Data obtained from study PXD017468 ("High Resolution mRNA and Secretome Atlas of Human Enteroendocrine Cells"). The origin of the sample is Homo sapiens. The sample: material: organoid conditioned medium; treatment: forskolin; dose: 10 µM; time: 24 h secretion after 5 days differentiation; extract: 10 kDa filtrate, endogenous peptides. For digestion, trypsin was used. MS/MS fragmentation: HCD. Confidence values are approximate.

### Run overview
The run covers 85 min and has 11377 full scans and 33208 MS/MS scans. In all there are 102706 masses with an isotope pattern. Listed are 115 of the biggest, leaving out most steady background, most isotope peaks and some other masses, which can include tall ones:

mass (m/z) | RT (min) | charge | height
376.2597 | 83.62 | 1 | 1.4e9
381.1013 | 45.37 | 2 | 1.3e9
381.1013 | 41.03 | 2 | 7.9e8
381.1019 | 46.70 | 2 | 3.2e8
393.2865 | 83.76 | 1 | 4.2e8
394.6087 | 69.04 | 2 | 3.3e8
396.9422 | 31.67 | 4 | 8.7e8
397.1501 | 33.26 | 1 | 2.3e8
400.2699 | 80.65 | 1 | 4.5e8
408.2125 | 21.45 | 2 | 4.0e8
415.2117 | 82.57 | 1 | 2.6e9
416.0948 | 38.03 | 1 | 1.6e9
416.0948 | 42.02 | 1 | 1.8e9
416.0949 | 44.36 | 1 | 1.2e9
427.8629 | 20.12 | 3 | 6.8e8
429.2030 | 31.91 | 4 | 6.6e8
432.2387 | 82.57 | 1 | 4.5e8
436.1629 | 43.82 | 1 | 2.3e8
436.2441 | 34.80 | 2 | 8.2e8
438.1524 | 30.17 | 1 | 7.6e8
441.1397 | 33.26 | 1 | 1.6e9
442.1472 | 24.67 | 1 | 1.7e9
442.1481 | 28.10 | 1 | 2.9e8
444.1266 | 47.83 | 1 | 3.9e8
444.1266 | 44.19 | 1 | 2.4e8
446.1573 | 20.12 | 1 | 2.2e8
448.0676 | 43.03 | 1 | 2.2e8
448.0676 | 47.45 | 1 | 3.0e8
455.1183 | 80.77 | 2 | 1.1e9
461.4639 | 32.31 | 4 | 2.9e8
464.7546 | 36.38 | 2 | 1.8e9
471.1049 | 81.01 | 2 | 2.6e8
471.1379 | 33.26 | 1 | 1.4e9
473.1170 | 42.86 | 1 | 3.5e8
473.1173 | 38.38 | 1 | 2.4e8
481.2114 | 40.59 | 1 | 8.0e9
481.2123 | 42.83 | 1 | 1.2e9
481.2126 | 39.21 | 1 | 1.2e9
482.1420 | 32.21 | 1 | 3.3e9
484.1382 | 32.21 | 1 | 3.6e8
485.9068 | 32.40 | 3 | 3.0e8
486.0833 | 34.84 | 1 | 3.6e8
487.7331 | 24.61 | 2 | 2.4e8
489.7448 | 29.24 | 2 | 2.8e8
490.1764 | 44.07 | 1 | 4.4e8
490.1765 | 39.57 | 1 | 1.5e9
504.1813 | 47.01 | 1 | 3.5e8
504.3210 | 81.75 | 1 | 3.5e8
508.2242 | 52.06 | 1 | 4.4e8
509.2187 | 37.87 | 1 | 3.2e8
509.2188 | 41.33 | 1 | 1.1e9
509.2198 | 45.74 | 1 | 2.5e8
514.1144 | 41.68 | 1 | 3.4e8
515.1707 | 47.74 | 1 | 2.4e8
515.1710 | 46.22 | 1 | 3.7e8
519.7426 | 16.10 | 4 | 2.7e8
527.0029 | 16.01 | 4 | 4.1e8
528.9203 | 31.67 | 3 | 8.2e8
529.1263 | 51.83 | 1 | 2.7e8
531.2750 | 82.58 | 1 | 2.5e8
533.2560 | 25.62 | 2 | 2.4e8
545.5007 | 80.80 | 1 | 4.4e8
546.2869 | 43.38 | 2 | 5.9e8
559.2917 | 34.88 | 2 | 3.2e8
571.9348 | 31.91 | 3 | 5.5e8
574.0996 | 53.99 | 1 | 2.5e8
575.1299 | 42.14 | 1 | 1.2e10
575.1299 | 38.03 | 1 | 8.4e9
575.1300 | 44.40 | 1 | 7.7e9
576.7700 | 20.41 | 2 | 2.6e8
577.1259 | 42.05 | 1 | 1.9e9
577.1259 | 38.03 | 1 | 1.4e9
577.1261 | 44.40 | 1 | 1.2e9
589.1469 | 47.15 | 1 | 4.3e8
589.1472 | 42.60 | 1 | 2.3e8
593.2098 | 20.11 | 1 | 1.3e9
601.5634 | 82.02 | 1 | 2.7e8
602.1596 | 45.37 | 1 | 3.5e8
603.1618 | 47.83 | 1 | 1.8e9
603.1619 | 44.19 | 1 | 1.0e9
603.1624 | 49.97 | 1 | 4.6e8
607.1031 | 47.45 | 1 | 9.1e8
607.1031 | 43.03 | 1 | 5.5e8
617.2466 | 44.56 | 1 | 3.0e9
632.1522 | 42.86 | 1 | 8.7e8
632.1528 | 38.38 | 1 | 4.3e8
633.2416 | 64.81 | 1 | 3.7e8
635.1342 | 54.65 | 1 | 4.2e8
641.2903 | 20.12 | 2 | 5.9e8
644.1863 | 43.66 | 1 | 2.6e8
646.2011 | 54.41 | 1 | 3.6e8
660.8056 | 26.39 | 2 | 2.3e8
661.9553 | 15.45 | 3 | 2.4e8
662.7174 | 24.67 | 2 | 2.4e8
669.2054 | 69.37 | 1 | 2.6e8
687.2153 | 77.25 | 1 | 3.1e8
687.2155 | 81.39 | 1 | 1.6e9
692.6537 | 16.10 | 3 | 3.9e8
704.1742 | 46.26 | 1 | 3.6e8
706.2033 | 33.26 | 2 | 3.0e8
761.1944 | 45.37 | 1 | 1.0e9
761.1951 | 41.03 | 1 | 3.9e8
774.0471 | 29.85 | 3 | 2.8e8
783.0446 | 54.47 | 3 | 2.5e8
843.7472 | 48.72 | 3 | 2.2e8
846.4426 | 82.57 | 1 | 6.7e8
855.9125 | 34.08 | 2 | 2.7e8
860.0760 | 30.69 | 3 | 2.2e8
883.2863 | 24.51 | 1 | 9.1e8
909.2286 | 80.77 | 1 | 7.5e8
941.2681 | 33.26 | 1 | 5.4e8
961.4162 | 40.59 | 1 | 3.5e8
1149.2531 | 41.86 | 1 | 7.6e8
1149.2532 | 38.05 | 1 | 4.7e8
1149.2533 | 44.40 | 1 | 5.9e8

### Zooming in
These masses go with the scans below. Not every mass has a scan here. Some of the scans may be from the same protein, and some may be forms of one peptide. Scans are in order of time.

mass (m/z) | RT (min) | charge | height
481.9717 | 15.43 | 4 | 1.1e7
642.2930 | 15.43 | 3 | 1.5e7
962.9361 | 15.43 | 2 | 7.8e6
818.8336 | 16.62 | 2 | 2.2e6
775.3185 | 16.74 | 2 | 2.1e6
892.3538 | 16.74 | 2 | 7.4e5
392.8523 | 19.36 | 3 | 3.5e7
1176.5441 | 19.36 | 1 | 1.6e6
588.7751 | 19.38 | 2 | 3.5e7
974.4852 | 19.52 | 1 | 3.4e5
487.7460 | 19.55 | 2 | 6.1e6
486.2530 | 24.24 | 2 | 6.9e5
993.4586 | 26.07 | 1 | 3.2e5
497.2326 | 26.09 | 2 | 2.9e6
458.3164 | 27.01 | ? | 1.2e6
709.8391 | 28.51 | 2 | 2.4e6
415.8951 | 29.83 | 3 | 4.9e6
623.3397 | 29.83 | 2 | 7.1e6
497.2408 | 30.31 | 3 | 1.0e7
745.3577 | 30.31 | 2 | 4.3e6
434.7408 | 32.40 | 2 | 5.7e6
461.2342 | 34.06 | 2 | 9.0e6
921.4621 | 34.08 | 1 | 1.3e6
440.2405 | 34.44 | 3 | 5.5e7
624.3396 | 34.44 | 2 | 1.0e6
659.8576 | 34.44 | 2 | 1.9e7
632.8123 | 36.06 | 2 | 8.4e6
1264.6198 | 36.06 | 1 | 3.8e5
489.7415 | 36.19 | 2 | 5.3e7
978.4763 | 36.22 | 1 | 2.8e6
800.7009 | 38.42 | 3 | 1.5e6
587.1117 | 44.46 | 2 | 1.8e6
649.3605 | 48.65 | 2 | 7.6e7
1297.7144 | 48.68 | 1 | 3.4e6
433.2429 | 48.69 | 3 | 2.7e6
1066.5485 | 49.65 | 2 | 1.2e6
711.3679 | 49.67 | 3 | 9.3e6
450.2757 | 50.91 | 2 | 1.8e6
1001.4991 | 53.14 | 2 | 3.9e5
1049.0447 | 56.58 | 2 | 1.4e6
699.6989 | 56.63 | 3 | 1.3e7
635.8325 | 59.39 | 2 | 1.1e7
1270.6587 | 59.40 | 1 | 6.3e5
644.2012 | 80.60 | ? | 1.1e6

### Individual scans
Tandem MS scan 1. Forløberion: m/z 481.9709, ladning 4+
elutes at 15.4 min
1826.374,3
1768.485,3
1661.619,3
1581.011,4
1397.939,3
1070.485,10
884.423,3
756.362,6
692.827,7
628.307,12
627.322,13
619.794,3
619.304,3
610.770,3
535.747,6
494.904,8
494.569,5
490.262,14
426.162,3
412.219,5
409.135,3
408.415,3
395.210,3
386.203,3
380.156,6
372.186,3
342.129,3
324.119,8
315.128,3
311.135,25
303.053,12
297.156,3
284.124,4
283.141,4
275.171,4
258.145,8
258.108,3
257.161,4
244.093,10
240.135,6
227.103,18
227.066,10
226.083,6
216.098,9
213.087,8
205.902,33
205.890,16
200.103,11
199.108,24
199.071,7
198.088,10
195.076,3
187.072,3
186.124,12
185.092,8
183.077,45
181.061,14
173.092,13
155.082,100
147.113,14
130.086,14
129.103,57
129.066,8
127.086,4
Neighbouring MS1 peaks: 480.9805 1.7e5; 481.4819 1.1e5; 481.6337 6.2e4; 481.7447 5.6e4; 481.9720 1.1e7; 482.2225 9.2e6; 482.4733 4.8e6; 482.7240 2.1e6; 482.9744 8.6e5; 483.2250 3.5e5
What each peak is: y1 147.113; y2 275.171; y4 490.262; y5 627.322; y6 756.362; y7 884.423; y9 1070.485; y9^2 535.747; y11^2 628.307; y12^2 692.827; y13^3 494.569; y1-18 129.103; y1-17 130.086; y2-18 257.161; y2-17 258.145; y3-17 386.203; y11-18^2 619.304; y11-17^2 619.794; b2-18 183.077; b3-18 311.135; b4-18 426.162; a2 173.092; int(PEG) 284.124; int(AQD) 315.128; int(DPE-18) 324.119; int(DPE) 342.129; int(EGKG) 372.186; int(PEGK) 412.219; y13^3 iso1 494.904
Suggested sequence: EAQDPEGKGEQEHSQQK
Conf.: 99%
Source protein: Chromogranin-A (CHGA, P10645)

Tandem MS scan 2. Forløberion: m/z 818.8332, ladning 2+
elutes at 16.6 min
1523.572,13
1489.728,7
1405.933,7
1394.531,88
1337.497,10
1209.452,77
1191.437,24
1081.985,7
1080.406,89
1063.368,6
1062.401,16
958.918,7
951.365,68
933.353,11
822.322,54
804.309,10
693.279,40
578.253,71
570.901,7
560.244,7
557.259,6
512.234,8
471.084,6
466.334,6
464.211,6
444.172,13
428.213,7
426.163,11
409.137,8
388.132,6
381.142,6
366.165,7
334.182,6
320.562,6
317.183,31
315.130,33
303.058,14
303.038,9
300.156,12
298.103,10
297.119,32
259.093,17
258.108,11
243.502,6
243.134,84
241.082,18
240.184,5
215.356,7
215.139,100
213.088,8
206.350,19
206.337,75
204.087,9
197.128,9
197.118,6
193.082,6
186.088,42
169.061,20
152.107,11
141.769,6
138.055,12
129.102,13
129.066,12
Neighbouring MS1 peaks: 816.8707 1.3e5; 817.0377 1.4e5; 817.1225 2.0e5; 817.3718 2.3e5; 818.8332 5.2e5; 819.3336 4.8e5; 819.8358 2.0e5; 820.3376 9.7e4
What each peak is: y2 193.082; y4 464.211; y5 578.253; y6 693.279; y7 822.322; y8 951.365; y9 1080.406; y10 1209.452; y11 1337.497; y12 1394.531; y13 1523.572; b2 243.134; b3 300.156; b4 428.213; b5 557.259; y5-18 560.244; y7-18 804.309; y8-18 933.353; y9-18 1062.401; y10-18 1191.437; a2 215.139; int(GQ) 186.088; int(EE-18) 241.082; int(QE) 258.108; int(EE) 259.093; int(EGQ-18) 297.119; int(EGQ) 315.130; int(EEE) 388.132; int(EGQE) 444.172
Suggested sequence: LEGQEEEEDNRDSS
Conf.: 99%
Source protein: Chromogranin-A (CHGA, P10645)

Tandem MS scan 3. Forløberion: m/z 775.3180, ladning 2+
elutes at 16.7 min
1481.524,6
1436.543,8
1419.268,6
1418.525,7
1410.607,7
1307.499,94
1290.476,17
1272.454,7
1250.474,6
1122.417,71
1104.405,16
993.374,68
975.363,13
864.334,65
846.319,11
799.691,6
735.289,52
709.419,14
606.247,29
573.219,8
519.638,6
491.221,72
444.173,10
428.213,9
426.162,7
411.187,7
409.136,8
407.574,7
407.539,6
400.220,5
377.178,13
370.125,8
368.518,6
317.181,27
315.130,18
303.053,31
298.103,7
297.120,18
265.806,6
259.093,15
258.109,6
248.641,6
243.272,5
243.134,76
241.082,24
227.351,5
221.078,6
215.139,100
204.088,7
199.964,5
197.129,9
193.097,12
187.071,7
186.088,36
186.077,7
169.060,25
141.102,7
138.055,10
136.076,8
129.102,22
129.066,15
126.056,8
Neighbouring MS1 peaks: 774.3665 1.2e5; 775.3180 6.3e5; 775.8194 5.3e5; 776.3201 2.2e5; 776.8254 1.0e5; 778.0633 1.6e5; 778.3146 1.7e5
Compared with scan 2, the neutral mass is about 87.03 Da lighter. The peaks in common include that scan's b2 and b4. Moved by the same mass: scan 2's y4 to 377.178 (y3 here), y5 to 491.221 (y4 here), y6 to 606.247 (y5 here), y7 to 735.289 (y6 here), y8 to 864.334 (y7 here).
What each peak is: y2 221.078; y3 377.178; y4 491.221; y5 606.247; y6 735.289; y7 864.334; y8 993.374; y9 1122.417; y10 1250.474; y11 1307.499; y12 1436.543; b2 243.134; b4 428.213; y7-18 846.319; y8-18 975.363; y9-18 1104.405; y11-17 1290.476; y12-18 1418.525; b4-17 411.187; a2 215.139; a4 400.220; int(EG-18) 169.060; int(GQ) 186.088; int(EG) 187.071; int(EE-18) 241.082; int(QE) 258.109; int(EE) 259.093; int(EGQ-18) 297.120; int(EGQ) 315.130; int(EGQE) 444.173
Suggested sequence: LEGQEEEEDNRDS
Conf.: 99%
Source protein: Chromogranin-A (CHGA, P10645)

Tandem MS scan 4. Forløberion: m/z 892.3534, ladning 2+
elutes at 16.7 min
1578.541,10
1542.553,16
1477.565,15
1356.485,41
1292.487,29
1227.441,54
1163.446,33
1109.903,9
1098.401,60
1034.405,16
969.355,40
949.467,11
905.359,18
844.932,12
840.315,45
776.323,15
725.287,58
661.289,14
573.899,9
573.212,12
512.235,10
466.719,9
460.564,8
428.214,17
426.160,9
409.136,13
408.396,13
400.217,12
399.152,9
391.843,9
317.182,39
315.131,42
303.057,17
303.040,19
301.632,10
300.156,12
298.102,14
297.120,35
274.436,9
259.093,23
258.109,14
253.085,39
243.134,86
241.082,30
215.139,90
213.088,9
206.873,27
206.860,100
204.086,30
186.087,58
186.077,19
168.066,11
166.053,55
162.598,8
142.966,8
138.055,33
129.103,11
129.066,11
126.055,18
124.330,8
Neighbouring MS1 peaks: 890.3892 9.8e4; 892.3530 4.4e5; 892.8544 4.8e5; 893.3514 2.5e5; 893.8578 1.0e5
Compared with scan 2, the neutral mass is about 147.04 Da heavier. Recurring here: scan 2's b2, b3 and b4. Shifted by that mass: that scan's y5 to 725.287 (y6 here), y6 to 840.315 (y7 here), y7 to 969.355 (y8 here), y8 to 1098.401 (y9 here), y9 to 1227.441 (y10 here).
What each peak is: y1 166.053; y2 253.085; y6 725.287; y7 840.315; y8 969.355; y9 1098.401; y10 1227.441; y11 1356.485; b2 243.134; b3 300.156; b4 428.214; y6-64 661.289; y8-64 905.359; y9-64 1034.405; y10-64 1163.446; y11-64 1292.487; y13-64 1477.565; a2 215.139; a4 400.217; int(EGQ-18) 297.120; int(EGQ) 315.131
Suggested sequence: LEGQEEEEDNRDSSM[Oxidation]
Conf.: 99%
Source protein: Chromogranin-A (CHGA, P10645)

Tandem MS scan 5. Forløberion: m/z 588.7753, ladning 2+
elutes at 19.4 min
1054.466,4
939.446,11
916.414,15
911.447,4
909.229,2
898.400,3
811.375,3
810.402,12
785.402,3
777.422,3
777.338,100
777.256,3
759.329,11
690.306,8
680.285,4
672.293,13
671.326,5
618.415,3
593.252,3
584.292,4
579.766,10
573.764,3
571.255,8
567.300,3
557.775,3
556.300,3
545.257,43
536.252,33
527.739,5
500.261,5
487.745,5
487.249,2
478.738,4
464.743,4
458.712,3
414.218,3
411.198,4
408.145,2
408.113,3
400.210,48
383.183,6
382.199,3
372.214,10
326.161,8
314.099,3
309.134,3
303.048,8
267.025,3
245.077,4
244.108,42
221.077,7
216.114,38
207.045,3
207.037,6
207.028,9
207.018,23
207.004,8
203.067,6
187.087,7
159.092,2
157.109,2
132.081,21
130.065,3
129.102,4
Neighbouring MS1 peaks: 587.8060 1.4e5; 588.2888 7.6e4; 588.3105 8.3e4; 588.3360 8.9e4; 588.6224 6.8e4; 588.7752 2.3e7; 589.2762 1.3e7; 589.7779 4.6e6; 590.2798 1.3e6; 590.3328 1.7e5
What each peak is: y2 221.077; y5 593.252; y6 680.285; y7 777.338; b2 244.108; b3 400.210; b5 584.292; b6 671.326; b7^2 414.218; b8^2 478.738; b9^2 536.252; y2-18 203.067; y7-18 759.329; y8-17 916.414; y8-17^2 458.712; b3-18 382.199; b3-17 383.183; b7-17 810.402; b8-17 939.446; b9-17 1054.466; b9-17^2 527.739; a2 216.114; a3 372.214; a5 556.300; parent-18^2 579.766; int(ED) 245.077; int(PSSRED) 672.293; Imm-W 159.092
Suggested sequence: GWRPSSREDS
Conf.: 99%
Source protein: Chromogranin-A (CHGA, P10645)

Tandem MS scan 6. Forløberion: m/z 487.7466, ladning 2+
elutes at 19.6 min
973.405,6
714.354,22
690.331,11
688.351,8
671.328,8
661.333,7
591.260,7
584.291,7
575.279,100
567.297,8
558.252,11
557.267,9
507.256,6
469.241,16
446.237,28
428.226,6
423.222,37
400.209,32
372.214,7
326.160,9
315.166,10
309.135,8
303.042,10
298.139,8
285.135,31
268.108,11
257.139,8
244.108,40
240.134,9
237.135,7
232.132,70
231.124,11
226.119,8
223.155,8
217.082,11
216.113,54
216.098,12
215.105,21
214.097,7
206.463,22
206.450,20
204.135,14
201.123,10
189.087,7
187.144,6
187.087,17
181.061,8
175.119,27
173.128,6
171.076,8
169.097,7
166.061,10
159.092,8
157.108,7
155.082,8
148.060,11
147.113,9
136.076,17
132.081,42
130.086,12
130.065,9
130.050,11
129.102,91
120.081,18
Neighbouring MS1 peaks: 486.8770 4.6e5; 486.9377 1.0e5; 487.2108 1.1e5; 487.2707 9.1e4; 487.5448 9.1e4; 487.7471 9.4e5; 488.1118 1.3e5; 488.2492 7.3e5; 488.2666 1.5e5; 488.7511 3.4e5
Against scan 5, this peptide measures about 202.06 Da lighter. The peaks in common include that scan's b2, b3, b5 and b6. Shifted by that mass: that scan's y7 to 575.279 (y5 here).
What each peak is: y1 148.060; y5 575.279; b2 244.108; b3 400.209; b5 584.291; b6 671.328; y1-18 130.050; y5-18 557.267; y5-17 558.252; y6-17 714.354; a2 216.113; a3 372.214; int(RPSS) 428.226; Imm-W 159.092
Suggested sequence: GWRPSSRE
Conf.: 98%
Source protein: Chromogranin-A (CHGA, P10645)

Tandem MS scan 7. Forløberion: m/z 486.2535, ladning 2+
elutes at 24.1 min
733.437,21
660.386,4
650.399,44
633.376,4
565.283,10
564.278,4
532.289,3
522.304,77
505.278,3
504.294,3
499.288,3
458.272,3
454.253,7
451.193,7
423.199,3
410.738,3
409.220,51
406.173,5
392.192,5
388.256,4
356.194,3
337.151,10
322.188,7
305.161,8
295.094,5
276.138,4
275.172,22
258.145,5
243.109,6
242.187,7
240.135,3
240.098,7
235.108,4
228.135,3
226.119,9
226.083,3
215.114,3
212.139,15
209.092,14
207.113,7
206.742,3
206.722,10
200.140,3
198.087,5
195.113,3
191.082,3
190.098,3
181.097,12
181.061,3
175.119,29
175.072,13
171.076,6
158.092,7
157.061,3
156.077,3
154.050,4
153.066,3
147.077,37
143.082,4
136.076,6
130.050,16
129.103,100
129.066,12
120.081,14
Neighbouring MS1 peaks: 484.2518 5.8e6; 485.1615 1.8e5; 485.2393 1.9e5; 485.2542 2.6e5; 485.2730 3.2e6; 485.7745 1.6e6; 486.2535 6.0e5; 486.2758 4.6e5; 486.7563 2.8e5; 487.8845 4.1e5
What each peak is: y1 175.119; y2 322.188; y3 409.220; y4 522.304; y5 650.399; b2 175.072; y1-17 158.092; y2-17 305.161; y3-17 392.192; y4-18 504.294; y4-17 505.278; y5-17 633.376; y6-64 733.437; b2-18 157.061; b5-64 499.288; a2 147.077; parent-64^2 454.253; int(SF-28) 207.113; int(SF) 235.108; int(KL) 242.187; int(M[Oxidation]K) 276.138; Imm-F 120.081
Suggested sequence: SSM[Oxidation]KLSFR
Conf.: 99%
Source protein: Chromogranin-A (CHGA, P10645)

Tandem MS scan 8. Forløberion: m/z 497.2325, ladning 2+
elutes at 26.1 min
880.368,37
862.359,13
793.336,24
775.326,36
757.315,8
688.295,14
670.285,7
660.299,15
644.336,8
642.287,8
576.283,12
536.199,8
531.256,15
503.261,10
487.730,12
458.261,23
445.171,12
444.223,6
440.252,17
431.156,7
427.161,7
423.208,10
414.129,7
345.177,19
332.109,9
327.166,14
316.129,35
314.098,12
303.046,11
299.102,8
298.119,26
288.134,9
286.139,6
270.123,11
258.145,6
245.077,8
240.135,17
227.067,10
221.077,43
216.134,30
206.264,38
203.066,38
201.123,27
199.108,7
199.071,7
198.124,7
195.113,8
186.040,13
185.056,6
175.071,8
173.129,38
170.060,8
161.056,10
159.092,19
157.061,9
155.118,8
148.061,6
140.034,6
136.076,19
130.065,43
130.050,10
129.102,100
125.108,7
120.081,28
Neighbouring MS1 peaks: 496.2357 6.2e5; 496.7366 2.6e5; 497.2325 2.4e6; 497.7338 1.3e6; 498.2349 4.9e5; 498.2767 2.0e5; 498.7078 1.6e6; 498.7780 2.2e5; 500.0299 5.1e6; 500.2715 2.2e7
What each peak is: y2 221.077; y4 536.199; y6 793.336; y7 880.368; b2 201.123; b4 458.261; b5 644.336; y2-18 203.066; y3-18 332.109; y6-18 775.326; y7-18 862.359; b4-18 440.252; a2 173.129; int(SKE-18) 327.166; int(SKE) 345.177; int(EWE-18) 427.161; int(WED) 431.156; int(KEW) 444.223; int(EWE) 445.171; int(SKEW) 531.256; Imm-W 159.092
Suggested sequence: LSKEWEDS
Conf.: 98%
Source protein: Chromogranin-A (CHGA, P10645)

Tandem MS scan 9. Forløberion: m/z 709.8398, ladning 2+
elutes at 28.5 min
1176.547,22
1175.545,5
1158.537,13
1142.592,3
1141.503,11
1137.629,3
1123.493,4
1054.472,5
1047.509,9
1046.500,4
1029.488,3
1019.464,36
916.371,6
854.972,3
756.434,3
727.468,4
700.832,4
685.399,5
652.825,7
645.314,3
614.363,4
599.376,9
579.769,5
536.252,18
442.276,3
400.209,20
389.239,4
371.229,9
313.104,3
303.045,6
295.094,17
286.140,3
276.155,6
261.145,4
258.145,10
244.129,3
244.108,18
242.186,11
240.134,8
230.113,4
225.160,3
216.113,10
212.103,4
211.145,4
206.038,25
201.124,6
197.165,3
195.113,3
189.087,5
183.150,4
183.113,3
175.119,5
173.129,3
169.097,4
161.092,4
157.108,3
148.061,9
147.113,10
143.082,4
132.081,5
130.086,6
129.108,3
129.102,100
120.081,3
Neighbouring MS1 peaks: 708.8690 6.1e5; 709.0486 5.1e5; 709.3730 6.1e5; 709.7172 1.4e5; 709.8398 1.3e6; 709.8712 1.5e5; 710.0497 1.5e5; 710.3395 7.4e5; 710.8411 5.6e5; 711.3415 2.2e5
Relative to scan 5, the neutral mass is about 242.13 Da heavier. The peaks in common include scan 5's b2, b3 and b9^2. Moved by the same mass: that scan's y7 to 1019.464 (y9 here).
What each peak is: y1 148.061; y2 261.145; y9 1019.464; b2 244.108; b3 400.209; b9^2 536.252; b10 1158.537; b10^2 579.769; b9-17 1054.472; b10-17 1141.503; a2 216.113; parent-18^2 700.832
Suggested sequence: GWRPSSREDSLE
Conf.: 75%
Source protein: Chromogranin-A (CHGA, P10645), if the peptide is right

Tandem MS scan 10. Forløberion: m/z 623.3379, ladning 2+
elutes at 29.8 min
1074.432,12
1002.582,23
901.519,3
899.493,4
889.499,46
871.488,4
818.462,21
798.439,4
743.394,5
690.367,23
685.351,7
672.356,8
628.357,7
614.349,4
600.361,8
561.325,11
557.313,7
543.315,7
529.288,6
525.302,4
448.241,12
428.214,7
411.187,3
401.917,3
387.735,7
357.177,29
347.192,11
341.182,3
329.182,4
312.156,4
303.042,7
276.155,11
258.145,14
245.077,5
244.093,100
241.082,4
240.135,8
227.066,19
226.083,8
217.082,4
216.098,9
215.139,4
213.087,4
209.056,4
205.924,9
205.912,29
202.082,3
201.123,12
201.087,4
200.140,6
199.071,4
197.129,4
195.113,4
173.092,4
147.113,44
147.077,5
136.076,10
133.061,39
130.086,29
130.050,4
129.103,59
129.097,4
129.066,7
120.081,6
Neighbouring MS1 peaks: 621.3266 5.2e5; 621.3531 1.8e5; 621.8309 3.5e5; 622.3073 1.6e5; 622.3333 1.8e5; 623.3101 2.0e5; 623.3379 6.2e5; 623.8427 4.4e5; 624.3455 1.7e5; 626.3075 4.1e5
What each peak is: y1 147.113; y2 276.155; y3 347.192; y4 448.241; y5 561.325; y6 690.367; y7 818.462; y8 889.499; y9 1002.582; b2 244.093; b3 357.177; b4 428.214; b6 685.351; b7 798.439; y1-18 129.103; y1-17 130.086; y2-18 258.145; y5-18 543.315; y6-18 672.356; y8-18 871.488; y10-17^2 557.313; b2-18 226.083; b2-17 227.066; b4-17 411.187; a2 216.098; a3 329.182; int(TA) 173.092; int(LT-18) 197.129; int(AK) 200.140; int(AE) 201.087; int(LT) 215.139
Suggested sequence: DQLAKELTAEK
Conf.: 99%
Source protein: Chromogranin-A (CHGA, P10645)

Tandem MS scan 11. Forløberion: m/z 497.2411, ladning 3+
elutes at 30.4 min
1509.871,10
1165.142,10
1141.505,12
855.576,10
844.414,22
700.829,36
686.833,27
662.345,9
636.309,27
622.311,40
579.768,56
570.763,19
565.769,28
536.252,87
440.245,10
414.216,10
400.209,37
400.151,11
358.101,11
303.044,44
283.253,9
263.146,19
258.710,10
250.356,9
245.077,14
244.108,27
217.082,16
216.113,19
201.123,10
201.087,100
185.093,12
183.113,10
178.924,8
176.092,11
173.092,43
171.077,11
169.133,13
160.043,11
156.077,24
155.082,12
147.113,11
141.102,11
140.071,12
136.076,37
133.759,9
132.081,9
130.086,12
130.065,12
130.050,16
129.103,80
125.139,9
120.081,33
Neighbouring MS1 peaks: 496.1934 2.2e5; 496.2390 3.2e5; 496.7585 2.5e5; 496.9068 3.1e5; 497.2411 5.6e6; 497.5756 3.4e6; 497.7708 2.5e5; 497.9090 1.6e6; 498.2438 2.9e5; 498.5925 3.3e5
Compared with scan 5, the neutral mass is about 313.17 Da heavier. The peaks in common include scan 5's b2, b3, b7^2 and b9^2.
What each peak is: b2 244.108; b3 400.209; b7^2 414.216; b9^2 536.252; b10^2 579.768; b11^2 636.309; b12^2 700.829; y2-18 201.087; b10-17 1141.505; b10-18^2 570.763; a2 216.113
Suggested sequence: GWRPSSREDSLEA
Conf.: 99%
Source protein: Chromogranin-A (CHGA, P10645)

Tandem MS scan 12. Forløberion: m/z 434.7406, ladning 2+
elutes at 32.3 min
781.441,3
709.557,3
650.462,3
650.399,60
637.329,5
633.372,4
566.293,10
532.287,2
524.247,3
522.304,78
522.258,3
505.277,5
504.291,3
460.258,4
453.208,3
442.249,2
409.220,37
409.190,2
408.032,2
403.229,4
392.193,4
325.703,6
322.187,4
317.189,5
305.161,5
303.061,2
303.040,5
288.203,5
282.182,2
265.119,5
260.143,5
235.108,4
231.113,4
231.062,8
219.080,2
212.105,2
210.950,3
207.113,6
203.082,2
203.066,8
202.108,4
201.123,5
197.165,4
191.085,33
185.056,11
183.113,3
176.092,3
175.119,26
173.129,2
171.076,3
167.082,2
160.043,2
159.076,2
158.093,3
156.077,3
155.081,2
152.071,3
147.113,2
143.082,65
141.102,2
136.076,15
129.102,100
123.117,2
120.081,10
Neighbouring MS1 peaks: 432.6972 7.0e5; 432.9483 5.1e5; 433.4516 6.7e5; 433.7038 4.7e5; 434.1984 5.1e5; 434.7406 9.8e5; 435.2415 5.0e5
Against scan 7, this peptide measures about 103.03 Da lighter. The peaks in common include scan 7's y1, y2, y3, y4 and y5.
What each peak is: y1 175.119; y2 322.187; y3 409.220; y4 522.304; y5 650.399; y5^2 325.703; y6 781.441; b2 219.080; b4 460.258; y1-17 158.093; y2-17 305.161; y3-17 392.193; y4-18 504.291; y4-17 505.277; y5-17 633.372; y5-17^2 317.189; b4-18 442.249; a2 191.085; int(LS-28) 173.129; int(LS-18) 183.113; int(LS) 201.123; int(SF-28) 207.113; int(SF) 235.108; int(MK) 260.143; Imm-F 120.081
Suggested sequence: SMKLSFR
Conf.: 99%
Source protein: Chromogranin-A (CHGA, P10645)

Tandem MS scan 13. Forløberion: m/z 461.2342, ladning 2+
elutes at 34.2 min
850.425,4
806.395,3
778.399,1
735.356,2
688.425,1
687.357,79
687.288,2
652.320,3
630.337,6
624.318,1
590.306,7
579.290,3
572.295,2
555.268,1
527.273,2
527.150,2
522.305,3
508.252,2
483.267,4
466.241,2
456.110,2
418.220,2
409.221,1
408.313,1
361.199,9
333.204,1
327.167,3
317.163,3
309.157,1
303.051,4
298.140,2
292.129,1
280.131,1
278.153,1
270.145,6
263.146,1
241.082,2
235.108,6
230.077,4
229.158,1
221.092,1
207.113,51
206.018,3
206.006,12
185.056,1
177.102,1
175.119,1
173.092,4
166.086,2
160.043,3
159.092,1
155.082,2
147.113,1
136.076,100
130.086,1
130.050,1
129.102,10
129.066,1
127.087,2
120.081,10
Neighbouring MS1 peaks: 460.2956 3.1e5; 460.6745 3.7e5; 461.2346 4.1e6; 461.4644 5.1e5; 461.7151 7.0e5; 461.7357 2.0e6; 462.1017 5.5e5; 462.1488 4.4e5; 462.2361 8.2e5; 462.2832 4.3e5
What each peak is: y2 173.092; y3 270.145; y4 327.167; y5 483.267; y6 630.337; y7 687.357; y8 850.425; b2 235.108; b3 292.129; b6 652.320; b8 806.395; y2-18 155.082; y4-18 309.157; y5-17 466.241; a2 207.113; a8 778.399; int(YG) 221.092; int(GFR) 361.199; int(GFRG) 418.220; Imm-F 120.081; Imm-Y 136.076
Suggested sequence: AYGFRGPGP
Conf.: 99%
Source protein: Chromogranin-A (CHGA, P10645)

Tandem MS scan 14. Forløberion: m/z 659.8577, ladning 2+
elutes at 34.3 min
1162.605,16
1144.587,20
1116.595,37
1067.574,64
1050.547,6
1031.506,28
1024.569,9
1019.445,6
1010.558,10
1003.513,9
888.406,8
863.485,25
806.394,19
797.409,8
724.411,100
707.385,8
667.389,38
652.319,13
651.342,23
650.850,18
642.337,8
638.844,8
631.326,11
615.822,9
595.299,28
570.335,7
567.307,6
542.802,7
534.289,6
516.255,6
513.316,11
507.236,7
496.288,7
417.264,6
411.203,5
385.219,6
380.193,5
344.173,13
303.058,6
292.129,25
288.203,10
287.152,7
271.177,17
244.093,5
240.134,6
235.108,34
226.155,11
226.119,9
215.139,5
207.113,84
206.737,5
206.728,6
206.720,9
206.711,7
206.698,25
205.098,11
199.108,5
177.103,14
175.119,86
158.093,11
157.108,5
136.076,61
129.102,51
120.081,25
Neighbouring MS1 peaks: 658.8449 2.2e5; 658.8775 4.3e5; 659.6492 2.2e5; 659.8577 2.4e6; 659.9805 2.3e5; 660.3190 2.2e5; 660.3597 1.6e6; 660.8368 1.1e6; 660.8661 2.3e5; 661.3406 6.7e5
Compared with scan 13, this peptide measures about 397.25 Da heavier. The peaks in common include that scan's b2, b3, b6 and b8. Shifted by that mass: that scan's y2 to 570.335 (y5 here), y3 to 667.389 (y6 here), y4 to 724.411 (y7 here).
What each peak is: y1 175.119; y2 288.203; y4 513.316; y5 570.335; y6 667.389; y7 724.411; y10^2 542.802; b2 235.108; b3 292.129; b5 595.299; b6 652.319; b8 806.394; b10 1031.506; b10^2 516.255; b11 1144.587; y1-18 157.108; y1-17 158.093; y2-17 271.177; y4-17 496.288; y7-17 707.385; y8-17 863.485; y9-17 1010.558; y10-17 1067.574; y10-17^2 534.289; y11-17^2 615.822; a2 207.113; a5 567.307; a10 1003.513; a11 1116.595; parent-18^2 650.850; parent-17^2 651.342; int(GF-28) 177.103; int(GF) 205.098; int(PQ) 226.119; int(PGPQ) 380.193; Imm-F 120.081; Imm-Y 136.076
Suggested sequence: AYGFRGPGPQLR
Conf.: 99%
Source protein: Chromogranin-A (CHGA, P10645)

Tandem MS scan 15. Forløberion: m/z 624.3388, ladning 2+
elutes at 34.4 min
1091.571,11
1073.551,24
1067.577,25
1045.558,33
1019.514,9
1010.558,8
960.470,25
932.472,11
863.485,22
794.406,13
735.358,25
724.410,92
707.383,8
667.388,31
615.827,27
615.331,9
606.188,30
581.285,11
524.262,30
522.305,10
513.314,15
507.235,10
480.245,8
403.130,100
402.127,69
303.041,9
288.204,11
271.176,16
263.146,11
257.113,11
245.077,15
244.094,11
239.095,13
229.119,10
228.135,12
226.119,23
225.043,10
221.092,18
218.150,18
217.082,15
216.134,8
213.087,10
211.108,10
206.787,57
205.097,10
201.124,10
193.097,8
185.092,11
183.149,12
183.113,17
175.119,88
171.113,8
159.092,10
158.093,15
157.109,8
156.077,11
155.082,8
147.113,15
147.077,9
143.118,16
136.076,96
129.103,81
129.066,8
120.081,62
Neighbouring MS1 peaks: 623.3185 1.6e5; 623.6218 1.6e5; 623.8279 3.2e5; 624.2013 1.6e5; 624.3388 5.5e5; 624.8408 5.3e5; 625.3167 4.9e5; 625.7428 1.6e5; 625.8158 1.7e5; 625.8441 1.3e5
Against scan 14, the neutral mass is about 71.04 Da lighter. The two peak together, so the shorter may have broken off the longer in the ion source. Recurring here: scan 14's y1, y2, y4, y6 and y7. Shifted by that mass: scan 14's b3 to 221.092 (b2 here), b5 to 524.262 (b4 here), b6 to 581.285 (b5 here), b8 to 735.358 (b7 here), b10 to 960.470 (b9 here).
What each peak is: y1 175.119; y2 288.204; y4 513.314; y6 667.388; y7 724.410; b2 221.092; b4 524.262; b5 581.285; b7 735.358; b9 960.470; b10 1073.551; y1-18 157.109; y1-17 158.093; y2-17 271.176; y7-17 707.383; y8-17 863.485; y9-17 1010.558; y10-17 1067.577; b4-17 507.235; a2 193.097; a9 932.472; a10 1045.558; parent-18^2 615.331; parent-17^2 615.827; int(GP) 155.082; int(GF) 205.097; int(PQ) 226.119; Imm-F 120.081; Imm-Y 136.076
Suggested sequence: YGFRGPGPQLR
Conf.: 99%
Source protein: Chromogranin-A (CHGA, P10645)

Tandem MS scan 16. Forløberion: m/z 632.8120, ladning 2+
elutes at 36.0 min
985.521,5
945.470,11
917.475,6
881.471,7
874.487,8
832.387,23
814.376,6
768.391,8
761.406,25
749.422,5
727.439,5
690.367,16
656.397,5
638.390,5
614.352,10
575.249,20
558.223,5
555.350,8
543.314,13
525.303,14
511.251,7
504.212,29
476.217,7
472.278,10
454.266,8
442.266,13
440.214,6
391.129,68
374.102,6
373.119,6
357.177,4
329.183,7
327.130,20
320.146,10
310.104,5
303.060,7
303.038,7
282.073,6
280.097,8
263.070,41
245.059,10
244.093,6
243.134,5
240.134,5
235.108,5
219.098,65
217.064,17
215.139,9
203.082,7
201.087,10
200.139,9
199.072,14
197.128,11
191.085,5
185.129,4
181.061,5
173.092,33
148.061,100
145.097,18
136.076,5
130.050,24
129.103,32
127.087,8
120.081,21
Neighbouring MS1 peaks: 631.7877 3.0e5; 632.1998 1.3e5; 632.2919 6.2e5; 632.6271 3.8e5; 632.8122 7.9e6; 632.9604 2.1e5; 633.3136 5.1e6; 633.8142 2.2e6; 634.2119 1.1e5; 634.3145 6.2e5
What each peak is: y1 148.061; y2 219.098; y3 320.146; y6 690.367; y7 761.406; y8 874.487; b2 263.070; b3 391.129; b4 504.212; b5 575.249; b7 832.387; b8 945.470; y1-18 130.050; y2-18 201.087; y9-17 985.521; b2-64 199.072; b2-18 245.059; b3-64 327.130; b3-18 373.119; b3-17 374.102; b4-64 440.214; b5-64 511.251; b5-17 558.223; b7-64 768.391; b7-18 814.376; b8-64 881.471; a4 476.217; a8 917.475; int(TA-28) 145.097; int(TA) 173.092; int(LA) 185.129; int(LT-18) 197.128; int(AK) 200.139; int(LT) 215.139; int(EL) 243.134; int(DQ) 244.093; int(AKE) 329.183; int(DQL) 357.177; int(LAKE) 442.266; int(KELT) 472.278
Suggested sequence: M[Oxidation]DQLAKELTAE
Conf.: 99%
Source protein: Chromogranin-A (CHGA, P10645)

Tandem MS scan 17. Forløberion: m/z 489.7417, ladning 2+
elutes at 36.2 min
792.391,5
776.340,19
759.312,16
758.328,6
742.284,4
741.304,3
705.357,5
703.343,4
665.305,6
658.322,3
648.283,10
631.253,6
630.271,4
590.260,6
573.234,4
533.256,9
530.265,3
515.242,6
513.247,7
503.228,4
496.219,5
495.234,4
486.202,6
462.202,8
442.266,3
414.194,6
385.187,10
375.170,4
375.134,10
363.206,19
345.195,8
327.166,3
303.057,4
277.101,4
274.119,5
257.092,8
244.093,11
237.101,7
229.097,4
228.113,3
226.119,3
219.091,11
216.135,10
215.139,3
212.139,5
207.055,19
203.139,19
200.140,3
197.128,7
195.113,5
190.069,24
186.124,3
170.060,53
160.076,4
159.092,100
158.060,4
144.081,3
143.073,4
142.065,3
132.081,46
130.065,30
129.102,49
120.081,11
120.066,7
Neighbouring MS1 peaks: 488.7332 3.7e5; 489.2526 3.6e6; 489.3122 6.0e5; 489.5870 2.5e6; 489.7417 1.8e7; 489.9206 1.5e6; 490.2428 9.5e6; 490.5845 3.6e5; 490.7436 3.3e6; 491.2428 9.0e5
What each peak is: y2 203.139; y6 705.357; y7 792.391; b2 274.119; b4 533.256; b5 648.283; b6 776.340; b3-17 385.187; b4-18 515.242; b5-18 630.271; b5-17 631.253; b6-18 758.328; b6-17 759.312; int(MDQ) 375.134; int(KMD) 375.170; int(SKMD) 462.202; int(KMDQ) 503.228; Imm-W 159.092
Suggested sequence: WSKMDQLA
Conf.: 99%
Source protein: Chromogranin-A (CHGA, P10645)

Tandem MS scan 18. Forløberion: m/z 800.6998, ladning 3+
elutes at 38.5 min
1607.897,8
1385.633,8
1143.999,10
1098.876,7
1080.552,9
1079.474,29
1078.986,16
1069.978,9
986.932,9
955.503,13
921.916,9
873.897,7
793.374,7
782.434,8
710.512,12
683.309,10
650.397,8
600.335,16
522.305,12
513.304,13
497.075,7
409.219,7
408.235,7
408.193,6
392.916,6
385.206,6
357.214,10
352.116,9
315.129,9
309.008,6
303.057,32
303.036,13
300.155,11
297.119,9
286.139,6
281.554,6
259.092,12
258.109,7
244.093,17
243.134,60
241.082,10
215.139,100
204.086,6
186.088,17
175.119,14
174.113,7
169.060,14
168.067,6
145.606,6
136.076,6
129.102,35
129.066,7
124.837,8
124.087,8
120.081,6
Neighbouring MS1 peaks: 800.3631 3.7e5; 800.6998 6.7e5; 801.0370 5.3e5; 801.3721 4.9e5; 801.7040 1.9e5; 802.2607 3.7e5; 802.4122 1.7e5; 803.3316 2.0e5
What each peak is: y1 175.119; y3 409.219; y4 522.305; y5 650.397; y8 955.503; y13^2 793.374; y16^2 986.932; y18^2 1079.474; y19^2 1143.999; b2 243.134; b3 300.155; a2 215.139; int(GQ) 186.088; int(EE-18) 241.082; int(QE) 258.109; int(EE) 259.092; int(EGQ-18) 297.119; int(EGQ) 315.129; Imm-F 120.081
Suggested sequence: LEGQEEEEDN[Deamidated]RDSSMKLSFR
Conf.: 40%
Lower-ranked matches: LEGQEEEEDNRDSSMKLSFR via the M+1 peak - 35%
Source protein: Chromogranin-A (CHGA, P10645), if the peptide is right

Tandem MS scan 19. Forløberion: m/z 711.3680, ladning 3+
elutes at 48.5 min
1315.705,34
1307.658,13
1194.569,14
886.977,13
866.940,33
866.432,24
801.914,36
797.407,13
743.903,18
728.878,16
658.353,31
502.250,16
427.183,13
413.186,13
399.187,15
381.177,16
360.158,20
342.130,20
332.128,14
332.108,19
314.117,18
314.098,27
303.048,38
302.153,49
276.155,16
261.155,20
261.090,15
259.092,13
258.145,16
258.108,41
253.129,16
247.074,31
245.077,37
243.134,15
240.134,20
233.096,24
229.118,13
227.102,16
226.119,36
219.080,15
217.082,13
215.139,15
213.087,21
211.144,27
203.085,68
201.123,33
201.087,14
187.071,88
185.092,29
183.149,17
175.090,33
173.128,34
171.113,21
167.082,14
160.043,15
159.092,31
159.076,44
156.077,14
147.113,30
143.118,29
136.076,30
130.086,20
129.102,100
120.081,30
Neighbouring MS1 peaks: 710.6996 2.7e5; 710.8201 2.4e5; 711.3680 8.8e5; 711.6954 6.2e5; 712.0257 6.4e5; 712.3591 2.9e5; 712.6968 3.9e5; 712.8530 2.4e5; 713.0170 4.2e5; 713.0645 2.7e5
What each peak is: y1 147.113; y2 276.155; y4 502.250; y11 1315.705; y11^2 658.353; b2 245.077; b3 332.108; y1-18 129.102; y1-17 130.086; y2-18 258.145; b3-18 314.098; b4-18 427.183; a2 217.082; Imm-Y 136.076
Suggested sequence: EDSLEAGLPLQVRGYPEEK via the M+2 peak
Conf.: 90%
Source protein: Chromogranin-A (CHGA, P10645)

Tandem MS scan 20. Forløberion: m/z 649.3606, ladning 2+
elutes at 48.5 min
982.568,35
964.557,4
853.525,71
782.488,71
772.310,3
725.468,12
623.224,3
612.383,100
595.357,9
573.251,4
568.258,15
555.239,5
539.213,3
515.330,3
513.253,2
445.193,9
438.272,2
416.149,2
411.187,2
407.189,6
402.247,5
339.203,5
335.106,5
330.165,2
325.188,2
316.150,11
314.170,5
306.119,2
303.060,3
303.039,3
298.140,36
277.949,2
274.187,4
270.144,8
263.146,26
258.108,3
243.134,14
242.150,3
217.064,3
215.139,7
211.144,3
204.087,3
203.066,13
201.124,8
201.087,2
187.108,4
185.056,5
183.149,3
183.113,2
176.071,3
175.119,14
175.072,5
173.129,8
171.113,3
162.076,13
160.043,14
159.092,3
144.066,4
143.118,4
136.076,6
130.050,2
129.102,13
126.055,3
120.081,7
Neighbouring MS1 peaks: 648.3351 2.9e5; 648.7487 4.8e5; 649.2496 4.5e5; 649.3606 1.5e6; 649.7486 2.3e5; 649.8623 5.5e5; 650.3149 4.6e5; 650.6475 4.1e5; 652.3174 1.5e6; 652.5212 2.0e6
What each peak is: y1 175.119; y2 274.187; y3 402.247; y4 515.330; y5 612.383; y6 725.468; y7 782.488; y8 853.525; y9 982.568; b2 203.066; b3 316.150; b4 445.193; b6 573.251; y5-17 595.357; y9-18 964.557; b2-18 185.056; b3-18 298.140; b6-18 555.239; a2 175.072; int(GL-28) 143.118; int(GL) 171.113; int(SL-28) 173.129; int(SL-18) 183.113; int(LP-28) 183.149; int(EA) 201.087; int(SL) 201.124; int(LP) 211.144; int(LE-28) 215.139; int(LQ) 242.150; int(LE) 243.134; int(EAG) 258.108; int(LEA) 314.170; int(SLE) 330.165; int(PLQ) 339.203; int(PLQV) 438.272
Suggested sequence: DSLEAGLPLQVR
Conf.: 99%
Source protein: Chromogranin-A (CHGA, P10645)

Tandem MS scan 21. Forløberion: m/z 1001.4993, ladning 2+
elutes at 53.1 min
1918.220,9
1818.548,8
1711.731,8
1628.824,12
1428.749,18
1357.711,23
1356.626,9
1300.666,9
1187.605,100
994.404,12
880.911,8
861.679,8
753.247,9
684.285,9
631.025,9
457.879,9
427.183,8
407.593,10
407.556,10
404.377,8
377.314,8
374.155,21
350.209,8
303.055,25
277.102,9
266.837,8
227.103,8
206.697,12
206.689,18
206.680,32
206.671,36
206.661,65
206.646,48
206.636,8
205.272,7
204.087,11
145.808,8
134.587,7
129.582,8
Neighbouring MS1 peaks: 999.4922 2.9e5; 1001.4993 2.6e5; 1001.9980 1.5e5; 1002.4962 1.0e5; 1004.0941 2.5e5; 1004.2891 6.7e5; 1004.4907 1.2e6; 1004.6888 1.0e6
What each peak is: y2 277.102; y3 374.155; y10 1187.605; y12 1357.711; y13 1428.749; b15 1628.824; b4-18 427.183; b7-18 684.285
Suggested sequence: EDSLEAGLPLQVRGYPEE
Conf.: 90%
Source protein: Chromogranin-A (CHGA, P10645)

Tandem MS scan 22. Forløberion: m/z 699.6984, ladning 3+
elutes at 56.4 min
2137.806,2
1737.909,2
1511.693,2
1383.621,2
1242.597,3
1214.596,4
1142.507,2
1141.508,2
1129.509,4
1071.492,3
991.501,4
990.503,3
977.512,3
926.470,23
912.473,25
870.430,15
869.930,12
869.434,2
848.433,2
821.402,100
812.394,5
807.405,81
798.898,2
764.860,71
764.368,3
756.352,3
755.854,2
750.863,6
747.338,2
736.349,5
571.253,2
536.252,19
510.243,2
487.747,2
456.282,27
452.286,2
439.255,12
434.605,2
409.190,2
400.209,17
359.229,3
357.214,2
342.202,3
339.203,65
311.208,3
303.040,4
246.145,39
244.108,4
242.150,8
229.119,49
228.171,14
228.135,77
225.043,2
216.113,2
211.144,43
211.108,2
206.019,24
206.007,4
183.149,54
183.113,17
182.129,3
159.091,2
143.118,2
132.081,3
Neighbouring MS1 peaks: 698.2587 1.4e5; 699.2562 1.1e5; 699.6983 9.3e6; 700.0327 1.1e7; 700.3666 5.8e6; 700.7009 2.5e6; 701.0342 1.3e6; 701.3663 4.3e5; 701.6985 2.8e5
Relative to scan 11, the neutral mass is about 607.37 Da heavier. The peaks in common include that scan's b2, b3 and b9^2.
What each peak is: y2 246.145; y3 359.229; y4 456.282; b2 244.108; b3 400.209; b9 1071.492; b9^2 536.252; b13^2 736.349; b14^2 764.860; b15^2 821.402; b16^2 869.930; b17^2 926.470; b18^2 990.503; y2-18 228.135; y2-17 229.119; y3-17 342.202; y4-17 439.255; b10-17 1141.508; b10-17^2 571.253; b12-17 1383.621; b14-17 1511.693; b14-18^2 755.854; b14-17^2 756.352; b15-18^2 812.394; a2 216.113; int(LP-28) 183.149; int(LP) 211.144; int(LQ) 242.150; int(PLQ) 339.203; int(LPLQ) 452.286; Imm-W 159.091; b16^2 iso1 870.430; b10-17 iso1 1142.507
Suggested sequence: GWRPSSREDSLEAGLPLQV
Conf.: 99%
Source protein: Chromogranin-A (CHGA, P10645)

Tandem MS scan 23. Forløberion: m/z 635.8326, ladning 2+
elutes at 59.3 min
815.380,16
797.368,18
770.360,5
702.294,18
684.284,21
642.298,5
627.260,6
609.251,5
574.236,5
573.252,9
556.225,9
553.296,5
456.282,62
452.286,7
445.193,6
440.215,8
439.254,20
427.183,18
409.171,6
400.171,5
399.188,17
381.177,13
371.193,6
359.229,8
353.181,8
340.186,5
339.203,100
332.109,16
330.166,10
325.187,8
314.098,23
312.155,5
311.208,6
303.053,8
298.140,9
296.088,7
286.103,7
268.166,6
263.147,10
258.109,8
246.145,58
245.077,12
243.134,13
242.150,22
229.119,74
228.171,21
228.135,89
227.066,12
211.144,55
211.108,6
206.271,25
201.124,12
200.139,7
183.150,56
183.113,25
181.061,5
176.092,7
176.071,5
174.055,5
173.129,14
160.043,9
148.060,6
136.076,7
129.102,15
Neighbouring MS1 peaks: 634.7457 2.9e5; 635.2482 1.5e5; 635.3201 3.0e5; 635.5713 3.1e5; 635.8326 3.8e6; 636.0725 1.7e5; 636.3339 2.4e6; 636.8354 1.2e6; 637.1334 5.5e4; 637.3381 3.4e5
Compared with scan 22, the neutral mass is about 826.42 Da lighter. Shared peaks include scan 22's y2, y3 and y4. Moved by the same mass: scan 22's b9 to 245.077 (b2 here).
What each peak is: y2 246.145; y3 359.229; y4 456.282; b2 245.077; b3 332.109; b4 445.193; b5 574.236; b7 702.294; b8 815.380; y2-18 228.135; y2-17 229.119; y4-17 439.254; b2-18 227.066; b3-18 314.098; b4-18 427.183; b5-18 556.225; b6-18 627.260; b7-18 684.284; b8-18 797.368; int(AGL) 242.150; int(EAG) 258.109; int(GLP) 268.166; int(SLE-18) 312.155; int(SLE) 330.166; int(PLQ) 339.203; int(LEAG) 371.193; int(LPLQ) 452.286
Suggested sequence: EDSLEAGLPLQV
Conf.: 99%
Source protein: Chromogranin-A (CHGA, P10645)

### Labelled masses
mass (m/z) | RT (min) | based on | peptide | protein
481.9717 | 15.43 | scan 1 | EAQDPEGKGEQEHSQQK | CHGA
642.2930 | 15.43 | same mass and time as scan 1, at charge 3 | EAQDPEGKGEQEHSQQK | CHGA
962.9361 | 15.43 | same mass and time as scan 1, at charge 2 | EAQDPEGKGEQEHSQQK | CHGA
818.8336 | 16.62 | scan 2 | LEGQEEEEDNRDSS | CHGA
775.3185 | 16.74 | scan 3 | LEGQEEEEDNRDS | CHGA
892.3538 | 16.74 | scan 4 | LEGQEEEEDNRDSSM[Oxidation] | CHGA
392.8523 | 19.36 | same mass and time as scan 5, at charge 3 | GWRPSSREDS | CHGA
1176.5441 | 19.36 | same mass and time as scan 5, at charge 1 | GWRPSSREDS | CHGA
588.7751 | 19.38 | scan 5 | GWRPSSREDS | CHGA
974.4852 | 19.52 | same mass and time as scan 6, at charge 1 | GWRPSSRE | CHGA
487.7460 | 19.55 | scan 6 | GWRPSSRE | CHGA
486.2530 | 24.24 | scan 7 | SSM[Oxidation]KLSFR | CHGA
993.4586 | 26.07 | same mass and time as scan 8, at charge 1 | LSKEWEDS | CHGA
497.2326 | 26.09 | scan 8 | LSKEWEDS | CHGA
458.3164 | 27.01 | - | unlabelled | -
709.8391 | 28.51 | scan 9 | GWRPSSREDSLE (uncertain) | CHGA, if the peptide is right
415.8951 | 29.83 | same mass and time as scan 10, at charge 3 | DQLAKELTAEK | CHGA
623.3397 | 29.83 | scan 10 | DQLAKELTAEK | CHGA
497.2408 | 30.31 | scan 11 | GWRPSSREDSLEA | CHGA
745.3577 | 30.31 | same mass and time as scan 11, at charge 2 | GWRPSSREDSLEA | CHGA
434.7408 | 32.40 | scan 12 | SMKLSFR | CHGA
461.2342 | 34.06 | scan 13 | AYGFRGPGP | CHGA
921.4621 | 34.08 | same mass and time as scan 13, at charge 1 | AYGFRGPGP | CHGA
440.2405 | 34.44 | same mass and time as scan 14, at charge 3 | AYGFRGPGPQLR | CHGA
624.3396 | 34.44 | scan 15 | YGFRGPGPQLR | CHGA
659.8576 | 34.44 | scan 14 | AYGFRGPGPQLR | CHGA
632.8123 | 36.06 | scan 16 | M[Oxidation]DQLAKELTAE | CHGA
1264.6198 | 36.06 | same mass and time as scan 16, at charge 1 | M[Oxidation]DQLAKELTAE | CHGA
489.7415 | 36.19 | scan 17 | WSKMDQLA | CHGA
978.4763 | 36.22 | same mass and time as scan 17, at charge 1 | WSKMDQLA | CHGA
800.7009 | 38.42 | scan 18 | LEGQEEEEDN[Deamidated]RDSSMKLSFR (only a guess) | CHGA, if the peptide is right
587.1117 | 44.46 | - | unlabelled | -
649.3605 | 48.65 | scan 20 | DSLEAGLPLQVR | CHGA
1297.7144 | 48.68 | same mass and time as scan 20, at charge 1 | DSLEAGLPLQVR | CHGA
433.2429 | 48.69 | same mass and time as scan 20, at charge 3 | DSLEAGLPLQVR | CHGA
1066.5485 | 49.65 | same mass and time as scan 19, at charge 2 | EDSLEAGLPLQVRGYPEEK via the M+2 peak | CHGA
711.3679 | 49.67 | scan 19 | EDSLEAGLPLQVRGYPEEK via the M+2 peak | CHGA
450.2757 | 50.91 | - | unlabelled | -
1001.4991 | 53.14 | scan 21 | EDSLEAGLPLQVRGYPEE | CHGA
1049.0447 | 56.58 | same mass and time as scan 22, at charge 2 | GWRPSSREDSLEAGLPLQV | CHGA
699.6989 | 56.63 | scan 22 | GWRPSSREDSLEAGLPLQV | CHGA
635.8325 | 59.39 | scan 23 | EDSLEAGLPLQV | CHGA
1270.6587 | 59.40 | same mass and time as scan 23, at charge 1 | EDSLEAGLPLQV | CHGA
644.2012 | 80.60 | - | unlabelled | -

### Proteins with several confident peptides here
- Scans 1, 2, 3, 4, 5, 6, 7, 8, 10, 11, 12, 13, 14, 15, 16, 17, 19, 20, 21, 22 and 23: 21 peptides of Chromogranin-A (CHGA, P10645). These scans cover residues 287-303, 332-339, 342-356, 358-377, 380-391 and 393-418 of its 457 residues. Scans 9 and 18 may belong here too.